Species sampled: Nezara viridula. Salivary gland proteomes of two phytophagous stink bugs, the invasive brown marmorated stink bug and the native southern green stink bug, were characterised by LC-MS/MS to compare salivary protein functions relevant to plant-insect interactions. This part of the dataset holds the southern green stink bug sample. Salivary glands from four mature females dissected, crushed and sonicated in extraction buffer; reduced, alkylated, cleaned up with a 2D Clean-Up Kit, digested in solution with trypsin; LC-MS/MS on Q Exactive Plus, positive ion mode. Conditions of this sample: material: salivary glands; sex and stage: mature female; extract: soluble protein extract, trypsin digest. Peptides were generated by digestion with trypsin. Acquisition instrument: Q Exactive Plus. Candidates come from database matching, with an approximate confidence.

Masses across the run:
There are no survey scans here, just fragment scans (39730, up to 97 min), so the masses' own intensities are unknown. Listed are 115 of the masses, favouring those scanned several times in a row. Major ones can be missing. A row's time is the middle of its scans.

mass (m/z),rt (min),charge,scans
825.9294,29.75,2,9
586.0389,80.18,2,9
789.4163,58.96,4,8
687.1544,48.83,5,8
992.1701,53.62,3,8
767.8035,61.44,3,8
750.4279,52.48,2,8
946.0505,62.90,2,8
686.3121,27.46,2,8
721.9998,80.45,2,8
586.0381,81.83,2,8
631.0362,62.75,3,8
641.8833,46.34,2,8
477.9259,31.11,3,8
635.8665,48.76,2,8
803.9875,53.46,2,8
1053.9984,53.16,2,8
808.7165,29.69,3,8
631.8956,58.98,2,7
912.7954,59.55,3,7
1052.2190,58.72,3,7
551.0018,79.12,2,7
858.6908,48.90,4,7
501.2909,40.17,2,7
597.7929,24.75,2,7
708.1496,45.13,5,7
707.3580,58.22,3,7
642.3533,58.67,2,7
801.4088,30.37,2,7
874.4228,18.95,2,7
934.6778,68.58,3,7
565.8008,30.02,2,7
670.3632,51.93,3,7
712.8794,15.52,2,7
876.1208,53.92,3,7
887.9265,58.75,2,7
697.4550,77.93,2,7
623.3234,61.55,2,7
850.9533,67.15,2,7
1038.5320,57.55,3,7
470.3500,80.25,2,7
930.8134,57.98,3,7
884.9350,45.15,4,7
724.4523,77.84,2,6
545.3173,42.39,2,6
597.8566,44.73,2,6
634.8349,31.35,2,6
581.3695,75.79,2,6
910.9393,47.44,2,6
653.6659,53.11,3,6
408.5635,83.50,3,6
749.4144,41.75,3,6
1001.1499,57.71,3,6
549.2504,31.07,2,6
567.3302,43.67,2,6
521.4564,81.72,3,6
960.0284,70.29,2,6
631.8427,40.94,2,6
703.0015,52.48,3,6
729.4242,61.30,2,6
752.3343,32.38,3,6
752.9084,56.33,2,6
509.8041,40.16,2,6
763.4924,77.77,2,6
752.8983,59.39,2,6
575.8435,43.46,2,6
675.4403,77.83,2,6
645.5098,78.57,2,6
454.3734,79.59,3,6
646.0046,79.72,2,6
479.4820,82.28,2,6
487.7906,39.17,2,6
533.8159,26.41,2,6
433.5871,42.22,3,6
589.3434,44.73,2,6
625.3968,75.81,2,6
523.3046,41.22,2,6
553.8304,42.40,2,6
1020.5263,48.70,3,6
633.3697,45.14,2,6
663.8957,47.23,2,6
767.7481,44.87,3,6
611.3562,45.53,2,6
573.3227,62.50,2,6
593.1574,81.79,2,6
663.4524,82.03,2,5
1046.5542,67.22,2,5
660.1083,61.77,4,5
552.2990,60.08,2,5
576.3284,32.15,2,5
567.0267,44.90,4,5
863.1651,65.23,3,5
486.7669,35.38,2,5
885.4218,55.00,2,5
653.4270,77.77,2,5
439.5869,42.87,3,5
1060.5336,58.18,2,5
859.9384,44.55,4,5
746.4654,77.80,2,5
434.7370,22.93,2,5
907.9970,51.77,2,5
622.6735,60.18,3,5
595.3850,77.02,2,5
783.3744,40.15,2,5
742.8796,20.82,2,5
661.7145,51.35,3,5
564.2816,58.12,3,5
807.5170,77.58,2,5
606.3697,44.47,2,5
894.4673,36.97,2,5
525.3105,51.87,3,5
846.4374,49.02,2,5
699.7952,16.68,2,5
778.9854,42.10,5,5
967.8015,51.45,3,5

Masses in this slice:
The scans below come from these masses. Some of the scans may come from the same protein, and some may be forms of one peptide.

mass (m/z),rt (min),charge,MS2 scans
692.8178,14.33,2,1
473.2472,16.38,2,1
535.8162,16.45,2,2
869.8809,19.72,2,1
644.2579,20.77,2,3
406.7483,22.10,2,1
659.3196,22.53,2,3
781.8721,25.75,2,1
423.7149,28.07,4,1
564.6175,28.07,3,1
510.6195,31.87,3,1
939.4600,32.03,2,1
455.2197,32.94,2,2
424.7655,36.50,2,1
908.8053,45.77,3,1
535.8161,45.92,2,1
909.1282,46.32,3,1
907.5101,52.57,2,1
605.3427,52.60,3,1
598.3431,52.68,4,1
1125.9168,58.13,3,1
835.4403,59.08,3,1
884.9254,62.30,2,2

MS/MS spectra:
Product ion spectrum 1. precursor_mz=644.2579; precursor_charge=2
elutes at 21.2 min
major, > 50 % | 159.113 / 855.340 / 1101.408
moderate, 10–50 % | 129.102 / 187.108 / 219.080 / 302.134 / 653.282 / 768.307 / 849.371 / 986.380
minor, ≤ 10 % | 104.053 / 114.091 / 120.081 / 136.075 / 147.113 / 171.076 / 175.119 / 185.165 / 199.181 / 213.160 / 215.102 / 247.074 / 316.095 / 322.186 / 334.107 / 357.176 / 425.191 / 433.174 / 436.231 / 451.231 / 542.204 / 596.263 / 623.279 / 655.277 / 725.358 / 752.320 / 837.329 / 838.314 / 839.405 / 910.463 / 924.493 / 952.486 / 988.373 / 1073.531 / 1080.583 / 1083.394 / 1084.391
First choice: no reliable match
Some peaks fit a peptide that may have been co-isolated: QVRPEDNLKPEGDFER [z=3] - y1 (175.119); y3 (451.231); y5 (623.279); b6 (725.358); y6 (752.320); b7 (839.405); y7 (849.371); b8 (952.486); b9 (1080.583)

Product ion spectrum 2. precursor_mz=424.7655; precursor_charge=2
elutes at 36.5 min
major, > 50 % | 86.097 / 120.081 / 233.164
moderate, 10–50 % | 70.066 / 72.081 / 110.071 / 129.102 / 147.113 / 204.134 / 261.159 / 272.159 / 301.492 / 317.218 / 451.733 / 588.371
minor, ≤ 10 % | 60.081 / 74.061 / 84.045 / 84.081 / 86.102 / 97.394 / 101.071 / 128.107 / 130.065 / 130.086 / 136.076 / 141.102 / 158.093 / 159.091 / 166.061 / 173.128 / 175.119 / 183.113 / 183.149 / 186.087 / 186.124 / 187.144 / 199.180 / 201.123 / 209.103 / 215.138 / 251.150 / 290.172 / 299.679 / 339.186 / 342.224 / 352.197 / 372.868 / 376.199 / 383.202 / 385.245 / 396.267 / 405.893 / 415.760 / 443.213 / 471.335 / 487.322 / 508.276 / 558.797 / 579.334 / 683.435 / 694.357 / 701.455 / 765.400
First choice: FLTGILGK (very strong, 99%)
Fragment assignments: immonium F (120.081); immonium L/I (86.097); a2 (233.164); y6 (588.371); internal LTG (272.159); y2 (204.134); y1-H2O (129.102); y3 (317.218); y1 (147.113); b2 (261.159); y5 (487.322); immonium K-NH3 (84.081); internal LT-CO (187.144); y7 (701.455); y1-NH3 (130.086); prec-H2O++ (415.760); immonium T (74.061); internal LTGI (385.245); y2-H2O (186.124); y7-H2O++ (342.224); internal LT (215.138)

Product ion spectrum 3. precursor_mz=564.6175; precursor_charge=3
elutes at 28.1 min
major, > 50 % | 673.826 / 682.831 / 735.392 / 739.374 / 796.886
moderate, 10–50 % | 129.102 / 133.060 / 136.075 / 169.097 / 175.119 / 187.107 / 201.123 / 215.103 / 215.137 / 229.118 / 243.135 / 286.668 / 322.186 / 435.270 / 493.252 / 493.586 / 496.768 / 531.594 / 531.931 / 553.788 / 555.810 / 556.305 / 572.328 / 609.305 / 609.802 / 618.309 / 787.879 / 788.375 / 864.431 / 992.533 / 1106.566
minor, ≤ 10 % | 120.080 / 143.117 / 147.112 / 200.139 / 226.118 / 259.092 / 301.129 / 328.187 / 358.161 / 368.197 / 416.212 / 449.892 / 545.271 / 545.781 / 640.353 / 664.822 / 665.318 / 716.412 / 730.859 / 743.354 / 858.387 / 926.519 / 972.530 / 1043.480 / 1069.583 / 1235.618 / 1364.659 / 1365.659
First choice: VDIEENKEYHLFR (very strong, 99%)
Fragment assignments: y12++ (796.886); y10++ (682.831); y11++ (739.374); y5 (735.392); y10-H2O++ (673.826); b2 (215.103); y6 (864.431); internal DI-CO (201.123); y4 (572.328); y3 (435.270); y9-NH3++ (609.802); y9-H2O++ (609.305); y1 (175.119); a2 (187.107); y9++ (618.309); y2 (322.186); y8++ (553.788); y11+++ 13C (493.586); y11+++ (493.252); internal DI (229.118); y7 (992.533); internal IE-CO (215.137); y8 (1106.566); y7++ (496.768); internal IE (243.135); y12-NH3++ (788.375); y12-H2O++ (787.879); y4++ (286.668); y12+++ 13C (531.931); immonium Y (136.075); y12+++ (531.594); y11-NH3++ (730.859); y9 (1235.618); internal DIE (358.161); y10 13C (1365.659); b3 (328.187); y5++ (368.197); immonium F (120.080); y8-NH3++ (545.271); y10 (1364.659); internal EE (259.092); internal YH (301.129)

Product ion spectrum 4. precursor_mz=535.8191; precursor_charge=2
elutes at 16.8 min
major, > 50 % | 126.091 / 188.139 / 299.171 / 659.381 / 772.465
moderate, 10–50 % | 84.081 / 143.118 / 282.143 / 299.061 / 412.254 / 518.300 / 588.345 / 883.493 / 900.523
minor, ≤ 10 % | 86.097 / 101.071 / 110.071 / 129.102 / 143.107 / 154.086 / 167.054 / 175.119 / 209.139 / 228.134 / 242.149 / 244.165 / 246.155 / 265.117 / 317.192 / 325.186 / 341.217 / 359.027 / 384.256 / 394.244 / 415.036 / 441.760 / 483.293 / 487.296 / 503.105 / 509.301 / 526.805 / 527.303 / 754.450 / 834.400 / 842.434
First choice: QVALKVQER (very weak, 35%)
Fragment assignments: y6 (772.465); b3 (299.171); y5 (659.381); immonium K-NH3 (84.081); b4 (412.254); b3-NH3 (282.143); y1 (175.119); prec-NH3++ (527.303); immonium L/I (86.097); a4 (384.256); y6-H2O (754.450); b4-H2O (394.244); a1 (101.071); b2 (228.134)

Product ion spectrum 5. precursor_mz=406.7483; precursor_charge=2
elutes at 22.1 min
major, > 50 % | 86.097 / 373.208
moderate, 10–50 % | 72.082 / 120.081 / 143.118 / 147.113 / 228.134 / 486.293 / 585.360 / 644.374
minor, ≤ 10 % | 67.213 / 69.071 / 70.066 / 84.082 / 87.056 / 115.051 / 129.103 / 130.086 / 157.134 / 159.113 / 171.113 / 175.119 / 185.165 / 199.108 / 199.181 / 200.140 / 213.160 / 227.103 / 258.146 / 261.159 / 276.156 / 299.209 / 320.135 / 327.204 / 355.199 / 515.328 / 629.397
First choice: GGIVIPEK (very strong, 99%)
Fragment assignments: immonium L/I (86.097); y3 (373.208); internal GI-CO (143.118); y4 (486.293); b3 (228.134); y5 (585.360); y1 (147.113); immonium V (72.082); internal IV-CO (185.165); internal IV (213.160); internal PE (227.103); internal GI (171.113); y2 (276.156); b4 (327.204); y1-H2O (129.103); y2-H2O (258.146); a3 (200.140); immonium P (70.066); b2 (115.051); a2 (87.056); a4 (299.209); immonium K-NH3 (84.082); y1-NH3 (130.086); y3-H2O (355.199); internal PE-CO (199.108)

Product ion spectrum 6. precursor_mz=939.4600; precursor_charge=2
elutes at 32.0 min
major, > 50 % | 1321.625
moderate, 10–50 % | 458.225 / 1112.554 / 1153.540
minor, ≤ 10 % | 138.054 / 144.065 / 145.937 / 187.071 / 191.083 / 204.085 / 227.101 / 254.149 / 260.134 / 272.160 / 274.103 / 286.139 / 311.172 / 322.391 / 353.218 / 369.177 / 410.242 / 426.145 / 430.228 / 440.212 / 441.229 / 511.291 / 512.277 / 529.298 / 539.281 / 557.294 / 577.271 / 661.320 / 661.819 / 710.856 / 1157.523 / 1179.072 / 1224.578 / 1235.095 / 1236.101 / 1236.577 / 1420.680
First choice: not identified

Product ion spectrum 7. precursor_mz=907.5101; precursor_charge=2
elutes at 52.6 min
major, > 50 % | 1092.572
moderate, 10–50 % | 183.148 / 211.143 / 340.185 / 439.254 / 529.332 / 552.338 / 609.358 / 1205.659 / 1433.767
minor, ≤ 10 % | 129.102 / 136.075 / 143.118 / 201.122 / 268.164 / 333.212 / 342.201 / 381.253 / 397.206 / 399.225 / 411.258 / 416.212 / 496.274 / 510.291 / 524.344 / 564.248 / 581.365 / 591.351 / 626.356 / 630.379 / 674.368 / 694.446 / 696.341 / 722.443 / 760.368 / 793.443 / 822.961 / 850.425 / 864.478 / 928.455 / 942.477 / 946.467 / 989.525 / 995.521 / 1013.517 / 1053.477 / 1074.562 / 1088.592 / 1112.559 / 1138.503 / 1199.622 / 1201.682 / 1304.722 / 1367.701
First choice: GIPIEVIPMAYTPVSVK (very strong, 99%)
Fragment assignments: y10 (1092.572); internal PIEV (439.254); internal PIE (340.185); y11 (1205.659); b6 (609.358); y5 (529.332); internal PIEVI (552.338); internal IP-CO (183.148); internal IP (211.143); y13 (1433.767); y12 (1304.722); a6 (581.365); b3 (268.164); b7 (722.443); b5 (510.291); y6 (630.379); y7 (793.443); immonium Y (136.075); y8 (864.478); y9 (995.521); a7 (694.446); y10-H2O (1074.562); internal IEV (342.201); y3 (333.212); y1-H2O (129.102); b6-H2O (591.351); a2 (143.118); b4 (381.253); internal PMAYT (564.248)

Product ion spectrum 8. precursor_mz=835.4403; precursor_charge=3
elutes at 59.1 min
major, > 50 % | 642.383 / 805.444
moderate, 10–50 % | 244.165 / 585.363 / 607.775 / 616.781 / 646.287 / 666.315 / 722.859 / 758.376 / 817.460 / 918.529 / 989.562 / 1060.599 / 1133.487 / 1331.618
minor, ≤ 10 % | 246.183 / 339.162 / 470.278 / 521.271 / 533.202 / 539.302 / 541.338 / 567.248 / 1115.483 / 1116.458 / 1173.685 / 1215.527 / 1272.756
First choice: ADGSAMLSQGNTVVLAALYGPLEVK (very strong, 99%)
Fragment assignments: y6 (642.383); y7 (805.444); y9 (989.562); y10 (1060.599); y8 (918.529); b14 (1331.618); b12 (1133.487); b7 (646.287); y5 (585.363); b6 (533.202); y11 (1173.685); b12-H2O (1115.483); b12-NH3 (1116.458); y12 (1272.756); b13-NH3 (1215.527); y2 (246.183)

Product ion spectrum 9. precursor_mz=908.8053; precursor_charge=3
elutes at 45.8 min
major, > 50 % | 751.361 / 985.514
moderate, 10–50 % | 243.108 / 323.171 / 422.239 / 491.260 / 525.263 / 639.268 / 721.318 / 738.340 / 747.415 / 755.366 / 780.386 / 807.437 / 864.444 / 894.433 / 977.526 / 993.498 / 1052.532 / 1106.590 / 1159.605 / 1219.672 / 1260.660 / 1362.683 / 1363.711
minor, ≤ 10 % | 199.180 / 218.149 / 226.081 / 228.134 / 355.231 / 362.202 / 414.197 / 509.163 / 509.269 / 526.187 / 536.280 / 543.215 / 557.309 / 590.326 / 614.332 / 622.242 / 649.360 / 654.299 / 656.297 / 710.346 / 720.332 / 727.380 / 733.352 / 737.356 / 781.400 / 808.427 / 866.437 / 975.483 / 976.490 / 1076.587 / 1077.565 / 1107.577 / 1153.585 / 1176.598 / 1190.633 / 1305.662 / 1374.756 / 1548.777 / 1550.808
First choice: NQNGELVPPQVSVGDNVLLPEYGGTK (strong, 90%)
Fragment assignments: y7 (751.361); y19++ (985.514); y9 (977.526); b7-NH3 (738.340); b7 (755.366); y8 (864.444); b13 (1362.683); internal VPPQ (422.239); internal PPQ (323.171); b2 (243.108); b6-NH3 (639.268); y5 (525.263); b6 (656.297); b7-H2O (737.356); internal PPQVS (509.269); y4 (362.202); y12 (1305.662); y7-H2O (733.352); internal QV (228.134); y11 (1190.633); b5 (543.215); y15 (1548.777); y10 (1076.587); internal NGEL (414.197); b2-NH3 (226.081); b11 (1176.598); b5-NH3 (526.187); y6 (654.299)

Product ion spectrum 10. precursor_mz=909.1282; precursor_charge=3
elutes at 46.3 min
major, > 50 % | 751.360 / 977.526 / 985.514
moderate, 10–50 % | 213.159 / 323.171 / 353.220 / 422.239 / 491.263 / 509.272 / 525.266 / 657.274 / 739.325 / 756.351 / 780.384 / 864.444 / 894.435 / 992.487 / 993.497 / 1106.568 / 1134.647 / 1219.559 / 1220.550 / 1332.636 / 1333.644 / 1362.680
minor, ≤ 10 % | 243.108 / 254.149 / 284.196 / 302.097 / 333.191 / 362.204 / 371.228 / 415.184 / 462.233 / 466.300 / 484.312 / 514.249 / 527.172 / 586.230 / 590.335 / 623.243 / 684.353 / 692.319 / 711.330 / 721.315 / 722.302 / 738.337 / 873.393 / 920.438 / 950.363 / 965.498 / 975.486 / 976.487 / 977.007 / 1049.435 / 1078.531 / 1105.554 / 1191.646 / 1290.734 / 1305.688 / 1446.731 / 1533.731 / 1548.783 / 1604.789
Against scan 9, the neutral mass is about 0.97 Da heavier. Shared peaks include that scan's b2, y4, y5, y7, y8, y9, y15 and y19++. Shifted by that mass: that scan's b6 to 657.274, b7 to 756.351.
First choice: NQN(deam)GELVPPQVSVGDNVLLPEYGGTK (strong, 90%)
Fragment assignments: y7 (751.360); y9 (977.526); y19++ (985.514); b7 (756.351); b7-NH3 (739.325); y8 (864.444); y13 (1362.680); internal VPPQ (422.239); internal LV (213.159); y5 (525.266); internal PPQ (323.171); b6 (657.274); internal PPQVS (509.272); y4 (362.204); internal N(deam)GEL (415.184); b2 (243.108); b7-H2O (738.337); b10 (1078.531); y15 (1548.783); internal N(deam)GE (302.097); y19-NH3++ (977.007); b5-NH3 (527.172)

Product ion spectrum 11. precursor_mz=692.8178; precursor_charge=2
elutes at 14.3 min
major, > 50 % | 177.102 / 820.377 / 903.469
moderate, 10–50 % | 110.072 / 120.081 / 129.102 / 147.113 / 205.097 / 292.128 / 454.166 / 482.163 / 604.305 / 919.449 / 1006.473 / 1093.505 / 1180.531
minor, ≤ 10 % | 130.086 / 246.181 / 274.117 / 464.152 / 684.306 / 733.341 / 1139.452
First choice: GFSSSVSENSQQK (very strong, 99%)
Fragment assignments: y7 (820.377); a2 (177.102); immonium F (120.081); y8 (919.449); b2 (205.097); y11 (1180.531); y1 (147.113); y9 (1006.473); y10 (1093.505); y1-H2O (129.102); b3 (292.128); y5 (604.305); y6 (733.341); prec-NH3++ (684.306); y1-NH3 (130.086); b3-H2O (274.117)

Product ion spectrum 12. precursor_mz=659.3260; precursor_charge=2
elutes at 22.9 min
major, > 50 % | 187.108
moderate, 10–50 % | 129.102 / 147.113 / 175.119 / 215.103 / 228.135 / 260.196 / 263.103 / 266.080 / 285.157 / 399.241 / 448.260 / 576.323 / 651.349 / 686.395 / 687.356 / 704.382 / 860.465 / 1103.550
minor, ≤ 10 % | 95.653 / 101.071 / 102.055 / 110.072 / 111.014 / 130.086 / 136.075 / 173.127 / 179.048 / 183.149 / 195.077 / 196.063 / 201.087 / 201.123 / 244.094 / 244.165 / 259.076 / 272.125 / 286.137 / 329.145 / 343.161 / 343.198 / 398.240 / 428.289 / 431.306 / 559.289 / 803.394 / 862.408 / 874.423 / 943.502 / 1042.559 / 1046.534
First choice: DVGGEGVQQGMLK (very strong, 99%)
Fragment assignments: a2 (187.108); y11 (1103.550); y8 (860.465); b2 (215.103); internal VQ (228.135); y2 (260.196); y1 (147.113); y4 (448.260); y1-H2O (129.102); y6 (704.382); y5 (576.323); internal GVQ (285.157); y6-NH3 (687.356); immonium E (102.055); y10 (1046.534); internal GGE (244.094); b3 (272.125); b4 (329.145); y5-NH3 (559.289); internal VGGE (343.161); y1-NH3 (130.086); immonium Q (101.071)

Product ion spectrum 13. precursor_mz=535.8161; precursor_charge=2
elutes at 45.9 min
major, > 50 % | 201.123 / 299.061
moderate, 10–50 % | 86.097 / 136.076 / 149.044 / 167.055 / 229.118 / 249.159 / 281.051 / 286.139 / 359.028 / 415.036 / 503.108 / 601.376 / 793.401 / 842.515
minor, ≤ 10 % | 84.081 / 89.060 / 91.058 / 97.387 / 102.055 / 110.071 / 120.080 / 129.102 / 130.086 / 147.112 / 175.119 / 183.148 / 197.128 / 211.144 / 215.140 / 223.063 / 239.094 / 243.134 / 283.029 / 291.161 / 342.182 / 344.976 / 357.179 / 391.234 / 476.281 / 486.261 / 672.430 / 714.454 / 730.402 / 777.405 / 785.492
First choice: DLGALPIMIK (very strong, 99%)
Fragment assignments: a2 (201.123); immonium L/I (86.097); y8 (842.515); y5 (601.376); b3 (286.139); b2 (229.118); y1 (147.112); y6 (714.454); internal PIM (342.182); y3 (391.234); y1-H2O (129.102); b4 (357.179); y1-NH3 (130.086); y7 (785.492); immonium K-NH3 (84.081)

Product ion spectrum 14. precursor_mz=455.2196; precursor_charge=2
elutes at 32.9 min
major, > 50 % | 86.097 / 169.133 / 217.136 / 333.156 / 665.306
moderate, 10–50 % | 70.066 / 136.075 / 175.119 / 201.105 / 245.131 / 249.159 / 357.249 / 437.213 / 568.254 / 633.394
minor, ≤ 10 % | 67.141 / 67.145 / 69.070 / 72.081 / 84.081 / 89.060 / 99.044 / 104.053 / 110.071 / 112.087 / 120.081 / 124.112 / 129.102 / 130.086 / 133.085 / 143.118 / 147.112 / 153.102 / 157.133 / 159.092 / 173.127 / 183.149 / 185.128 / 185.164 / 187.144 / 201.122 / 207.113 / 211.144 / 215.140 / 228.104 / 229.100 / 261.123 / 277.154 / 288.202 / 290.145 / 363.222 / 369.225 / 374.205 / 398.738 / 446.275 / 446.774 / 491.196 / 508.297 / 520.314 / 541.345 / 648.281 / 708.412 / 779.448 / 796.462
First choice: LMPMFDR (very strong, 98%)
Fragment assignments: immonium L/I (86.097); y5++ (333.156); y5 (665.306); a2 (217.136); immonium P (70.066); y3 (437.213); y4 (568.254); y1 (175.119); internal MP-CO (201.105); b2 (245.131); internal MP (229.100); immonium F (120.081); immonium M (104.053); internal PMFD (491.196); y2 (290.145); immonium R-NH3 (112.087); y5-NH3 (648.281)

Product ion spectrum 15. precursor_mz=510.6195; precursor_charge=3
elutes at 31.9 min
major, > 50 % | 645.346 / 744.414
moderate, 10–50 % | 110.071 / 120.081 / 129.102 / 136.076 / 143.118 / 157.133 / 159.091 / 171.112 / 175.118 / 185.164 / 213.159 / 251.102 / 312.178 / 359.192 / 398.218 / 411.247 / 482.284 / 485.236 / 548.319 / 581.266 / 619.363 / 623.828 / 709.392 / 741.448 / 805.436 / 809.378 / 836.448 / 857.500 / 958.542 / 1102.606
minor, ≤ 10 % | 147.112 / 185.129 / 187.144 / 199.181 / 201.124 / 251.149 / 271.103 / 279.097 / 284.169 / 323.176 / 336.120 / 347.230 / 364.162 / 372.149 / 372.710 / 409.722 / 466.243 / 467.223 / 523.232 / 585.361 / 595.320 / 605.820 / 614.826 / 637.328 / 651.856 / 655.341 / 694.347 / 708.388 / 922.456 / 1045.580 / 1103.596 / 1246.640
First choice: LGIGSGSTIVYAVHR (very strong, 99%)
Fragment assignments: y5 (645.346); y6 (744.414); y4 (482.284); immonium Y (136.076); internal IV-CO (185.164); y7 (857.500); b2 (171.112); y1 (175.118); a2 (143.118); y12++ (623.828); y2 (312.178); internal GSTI (359.192); y3 (411.247); y8 (958.542); immonium H (110.071); y10 (1102.606); internal IV (213.159); y5++ (323.176); b8-H2O (655.341); y11++ (595.320); y12 (1246.640); y12-H2O++ (614.826); y9 (1045.580); y6++ (372.710)

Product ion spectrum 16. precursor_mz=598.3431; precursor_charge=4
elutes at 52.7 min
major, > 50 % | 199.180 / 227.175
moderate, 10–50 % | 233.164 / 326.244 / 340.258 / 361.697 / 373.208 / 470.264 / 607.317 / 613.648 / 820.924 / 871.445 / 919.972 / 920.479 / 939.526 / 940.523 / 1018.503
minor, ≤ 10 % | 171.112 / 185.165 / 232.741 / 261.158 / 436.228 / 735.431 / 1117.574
First choice: LIILVPTVSSLHVFTYPHPEK (strong, 90%)
Fragment assignments: a2 (199.180); b2 (227.175); y16++ 13C (920.479); y16++ (919.972); y3 (373.208); y16+++ (613.648); y8 (1018.503); internal ILV (326.244); b3 (340.258); y14++ (820.924); y5 (607.317); y9 (1117.574)

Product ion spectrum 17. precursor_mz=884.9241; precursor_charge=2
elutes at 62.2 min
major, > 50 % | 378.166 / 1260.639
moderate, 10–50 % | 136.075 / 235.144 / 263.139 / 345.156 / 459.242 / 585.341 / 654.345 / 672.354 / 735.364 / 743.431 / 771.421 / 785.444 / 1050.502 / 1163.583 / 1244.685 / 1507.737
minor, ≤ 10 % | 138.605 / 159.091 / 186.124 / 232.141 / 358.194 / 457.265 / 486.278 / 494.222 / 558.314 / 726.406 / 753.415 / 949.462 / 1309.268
First choice: YVDMPITDVLQMMGR (very strong, 99%)
Fragment assignments: b3 (378.166); y11 (1260.639); immonium Y (136.075); a2 (235.144); y9 (1050.502); b2 (263.139); y10 (1163.583); y6 (735.364); y8 (949.462); y4 (494.222); y2 (232.141)

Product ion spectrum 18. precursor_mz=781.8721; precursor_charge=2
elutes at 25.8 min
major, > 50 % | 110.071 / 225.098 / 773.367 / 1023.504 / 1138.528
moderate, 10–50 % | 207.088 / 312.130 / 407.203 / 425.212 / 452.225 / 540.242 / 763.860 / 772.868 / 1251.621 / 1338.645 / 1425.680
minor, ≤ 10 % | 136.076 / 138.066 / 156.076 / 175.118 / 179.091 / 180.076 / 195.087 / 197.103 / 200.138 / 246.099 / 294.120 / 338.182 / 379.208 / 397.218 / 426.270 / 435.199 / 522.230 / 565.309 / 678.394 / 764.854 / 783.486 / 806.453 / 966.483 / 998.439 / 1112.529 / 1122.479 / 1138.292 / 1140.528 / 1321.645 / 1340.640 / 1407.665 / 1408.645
First choice: no reliable match

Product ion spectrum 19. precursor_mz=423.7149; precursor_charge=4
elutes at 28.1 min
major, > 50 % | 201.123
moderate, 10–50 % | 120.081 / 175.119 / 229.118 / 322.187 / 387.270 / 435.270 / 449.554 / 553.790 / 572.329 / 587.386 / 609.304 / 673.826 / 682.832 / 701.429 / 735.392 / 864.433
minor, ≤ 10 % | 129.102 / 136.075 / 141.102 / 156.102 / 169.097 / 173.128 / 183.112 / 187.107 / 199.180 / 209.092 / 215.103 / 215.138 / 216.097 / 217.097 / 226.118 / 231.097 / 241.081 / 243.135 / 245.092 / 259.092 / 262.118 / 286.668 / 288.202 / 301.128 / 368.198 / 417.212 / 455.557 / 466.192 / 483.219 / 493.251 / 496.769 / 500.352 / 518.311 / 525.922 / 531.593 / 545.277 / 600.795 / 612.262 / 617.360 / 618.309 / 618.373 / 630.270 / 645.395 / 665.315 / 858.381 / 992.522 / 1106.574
The same neutral mass as scan 3, in a different charge state and at about the same time. The peaks in common include that scan's y7, y7++, y8, y8++, y9++, y10++, y11+++ and y12+++.
First choice: VDIEENKEYHLFR (very strong, 99%)
Fragment assignments: internal DI-CO (201.123); y10++ (682.832); y10-H2O++ (673.826); immonium F (120.081); y3 (435.270); y5 (735.392); y6 (864.433); y4 (572.329); y9-H2O++ (609.304); y1 (175.119); y2 (322.187); y8++ (553.790); internal DI (229.118); y12+++ (531.593); y9++ (618.309); y7++ (496.769); a2 (187.107); b2 (215.103); y11+++ (493.251); y5++ (368.198); internal IE-CO (215.138); y4++ (286.668); immonium Y (136.075); y8-NH3++ (545.277); y7 (992.522); internal EE-H2O (241.081); internal IE (243.135); y10+++ (455.557); internal EE-CO (231.097); y8 (1106.574); internal EE (259.092); internal YH (301.128)

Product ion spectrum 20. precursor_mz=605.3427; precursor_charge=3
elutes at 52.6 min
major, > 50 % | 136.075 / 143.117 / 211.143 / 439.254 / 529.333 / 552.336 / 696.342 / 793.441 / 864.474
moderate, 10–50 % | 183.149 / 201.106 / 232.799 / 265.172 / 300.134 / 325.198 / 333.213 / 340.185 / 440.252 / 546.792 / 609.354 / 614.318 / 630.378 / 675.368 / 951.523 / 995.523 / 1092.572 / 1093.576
The same neutral mass as scan 7, at another charge and at about the same time. The peaks in common include scan 7's b6, y3, y5, y6, y7, y8, y9 and y10.
First choice: GIPIEVIPMAYTPVSVK (very strong, 99%)
Fragment assignments: y5 (529.333); internal PIEVI (552.336); internal PIEV (439.254); y7 (793.441); immonium Y (136.075); a2 (143.117); y8 (864.474); internal IP (211.143); internal IP-CO (183.149); y6 (630.378); y10++ (546.792); internal PIE (340.185); y10 13C (1093.576); y10 (1092.572); y9 (995.523); b6 (609.354); y3 (333.213); internal PMA (300.134); y5++ (265.172)

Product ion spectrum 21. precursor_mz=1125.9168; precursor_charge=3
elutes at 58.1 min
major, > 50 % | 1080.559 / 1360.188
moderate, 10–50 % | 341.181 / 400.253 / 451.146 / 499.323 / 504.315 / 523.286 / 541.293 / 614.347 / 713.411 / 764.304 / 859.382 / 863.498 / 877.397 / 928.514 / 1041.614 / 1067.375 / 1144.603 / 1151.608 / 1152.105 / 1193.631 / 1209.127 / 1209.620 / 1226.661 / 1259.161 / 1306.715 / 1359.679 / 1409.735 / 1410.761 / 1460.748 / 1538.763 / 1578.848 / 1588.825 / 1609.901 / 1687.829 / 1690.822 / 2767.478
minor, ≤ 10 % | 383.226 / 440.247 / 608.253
First choice: QYEEVDIPVSSPGPLSVGNTLIPISSLDTYGK (weak, 60%)
Fragment assignments: y10 (1080.559); y11 (1193.631); y23++ (1152.105); b7 (877.397); b6 (764.304); y12 (1306.715); y15 (1578.848); b7-H2O (859.382)

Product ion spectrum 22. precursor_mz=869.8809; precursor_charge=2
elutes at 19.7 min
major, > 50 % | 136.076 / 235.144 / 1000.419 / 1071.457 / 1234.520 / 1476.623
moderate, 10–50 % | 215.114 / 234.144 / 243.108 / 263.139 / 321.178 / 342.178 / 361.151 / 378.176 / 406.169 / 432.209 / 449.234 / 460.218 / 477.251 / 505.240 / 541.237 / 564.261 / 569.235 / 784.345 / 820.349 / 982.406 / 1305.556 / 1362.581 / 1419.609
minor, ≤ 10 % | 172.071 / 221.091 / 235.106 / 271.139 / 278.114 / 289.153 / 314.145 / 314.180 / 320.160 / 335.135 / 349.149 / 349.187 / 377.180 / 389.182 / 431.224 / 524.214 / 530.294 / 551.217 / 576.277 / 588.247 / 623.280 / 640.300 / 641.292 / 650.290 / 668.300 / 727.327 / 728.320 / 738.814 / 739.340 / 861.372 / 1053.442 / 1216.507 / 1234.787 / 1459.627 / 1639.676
First choice: no confident match

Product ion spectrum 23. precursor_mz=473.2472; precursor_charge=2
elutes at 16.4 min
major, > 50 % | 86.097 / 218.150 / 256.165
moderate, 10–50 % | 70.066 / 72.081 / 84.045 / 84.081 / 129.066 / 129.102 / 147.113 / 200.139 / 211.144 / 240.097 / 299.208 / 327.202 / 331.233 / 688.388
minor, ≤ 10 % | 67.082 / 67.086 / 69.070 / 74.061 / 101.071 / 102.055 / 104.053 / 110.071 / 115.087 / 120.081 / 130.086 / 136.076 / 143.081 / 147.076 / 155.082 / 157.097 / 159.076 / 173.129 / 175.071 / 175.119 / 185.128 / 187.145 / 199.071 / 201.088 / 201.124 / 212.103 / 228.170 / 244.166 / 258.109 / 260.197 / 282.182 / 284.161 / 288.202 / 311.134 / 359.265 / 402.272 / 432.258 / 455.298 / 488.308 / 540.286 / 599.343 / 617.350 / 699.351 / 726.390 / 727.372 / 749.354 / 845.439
First choice: EQAEEVLK (strong, 95%)
Fragment assignments: immonium L/I (86.097); y1 (147.113); y1-H2O (129.102); immonium V (72.081); y6 (688.388); b2-H2O (240.097); immonium K-NH3 (84.081); immonium E-H2O (84.045); y1-NH3 (130.086); a1 (102.055); y2 (260.197); y5 (617.350); y4 (488.308); b3-H2O (311.134); y3 (359.265); b2 (258.109); y5-H2O (599.343); immonium Q (101.071)

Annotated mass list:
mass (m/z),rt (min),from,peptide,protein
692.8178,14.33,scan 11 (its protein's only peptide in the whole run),GFSSSVSENSQQK,Sec1 family domain-containing protein 2 (A0A9P0HGR6) (rests on one peptide)
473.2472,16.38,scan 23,EQAEEVLK,Structural maintenance of chromosomes protein (A0A9P0HDI3)
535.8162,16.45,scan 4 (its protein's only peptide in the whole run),QVALKVQER (only a guess),"aldehyde dehydrogenase (NAD(+)) (A0A9P0HLU7), if the peptide is right (rests on one peptide)"
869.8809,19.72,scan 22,unlabelled,-
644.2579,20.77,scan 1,unlabelled,-
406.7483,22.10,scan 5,GGIVIPEK,"10 kDa heat shock protein, mitochondrial (A0A9P0EDB4)"
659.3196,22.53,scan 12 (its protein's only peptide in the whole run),DVGGEGVQQGMLK,ClpX-type ZB domain-containing protein (A0A9P0MV07) (rests on one peptide)
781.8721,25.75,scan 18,unlabelled,-
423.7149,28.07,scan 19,VDIEENKEYHLFR,"10 kDa heat shock protein, mitochondrial (A0A9P0EDB4)"
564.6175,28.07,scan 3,VDIEENKEYHLFR,"10 kDa heat shock protein, mitochondrial (A0A9P0EDB4)"
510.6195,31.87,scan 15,LGIGSGSTIVYAVHR,ribose-5-phosphate isomerase (A0A9P0MS82)
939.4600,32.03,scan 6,unlabelled,-
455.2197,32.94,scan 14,LMPMFDR,"10 kDa heat shock protein, mitochondrial (A0A9P0EDB4)"
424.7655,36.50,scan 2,FLTGILGK,Nuclear pore complex protein Nup160 homolog (A0A9P0H5I1)
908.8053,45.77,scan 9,NQNGELVPPQVSVGDNVLLPEYGGTK,"10 kDa heat shock protein, mitochondrial (A0A9P0EDB4)"
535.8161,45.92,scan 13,DLGALPIMIK,DNA-directed RNA polymerase subunit beta (A0A9P0MWH8)
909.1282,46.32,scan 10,NQN(deam)GELVPPQVSVGDNVLLPEYGGTK,"10 kDa heat shock protein, mitochondrial (A0A9P0EDB4)"
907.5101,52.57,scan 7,GIPIEVIPMAYTPVSVK,ribose-5-phosphate isomerase (A0A9P0MS82)
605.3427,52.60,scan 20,GIPIEVIPMAYTPVSVK,ribose-5-phosphate isomerase (A0A9P0MS82)
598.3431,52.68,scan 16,LIILVPTVSSLHVFTYPHPEK,Nuclear pore complex protein Nup160 homolog (A0A9P0H5I1)
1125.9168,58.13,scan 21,QYEEVDIPVSSPGPLSVGNTLIPISSLDTYGK (uncertain),"Activating signal cointegrator 1 complex subunit 3 (A0A9P0MQH7), if the peptide is right"
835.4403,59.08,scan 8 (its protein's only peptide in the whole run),ADGSAMLSQGNTVVLAALYGPLEVK,Exoribonuclease phosphorolytic domain-containing protein (A0A9P0MMM4) (rests on one peptide)
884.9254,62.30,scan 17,YVDMPITDVLQMMGR,Activating signal cointegrator 1 complex subunit 3 (A0A9P0MQH7)

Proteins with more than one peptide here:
- Scans 2 and 16: 2 peptides of Nuclear pore complex protein Nup160 homolog (NEZAVI_LOCUS6022, A0A9P0H5I1). These scans cover residues 108-128 and 217-224 of its 1208 residues.
- Scans 3, 5, 9, 10, 14 and 19: 4 peptides of 10 kDa heat shock protein, mitochondrial (NEZAVI_LOCUS5600, A0A9P0EDB4). These scans cover residues 11-17, 31-38 and 57-95 of its 105 residues.
- Scans 7, 15 and 20: 2 peptides of ribose-5-phosphate isomerase (NEZAVI_LOCUS9913, A0A9P0MS82). These scans cover residues 52-66 and 164-180 of its 261 residues.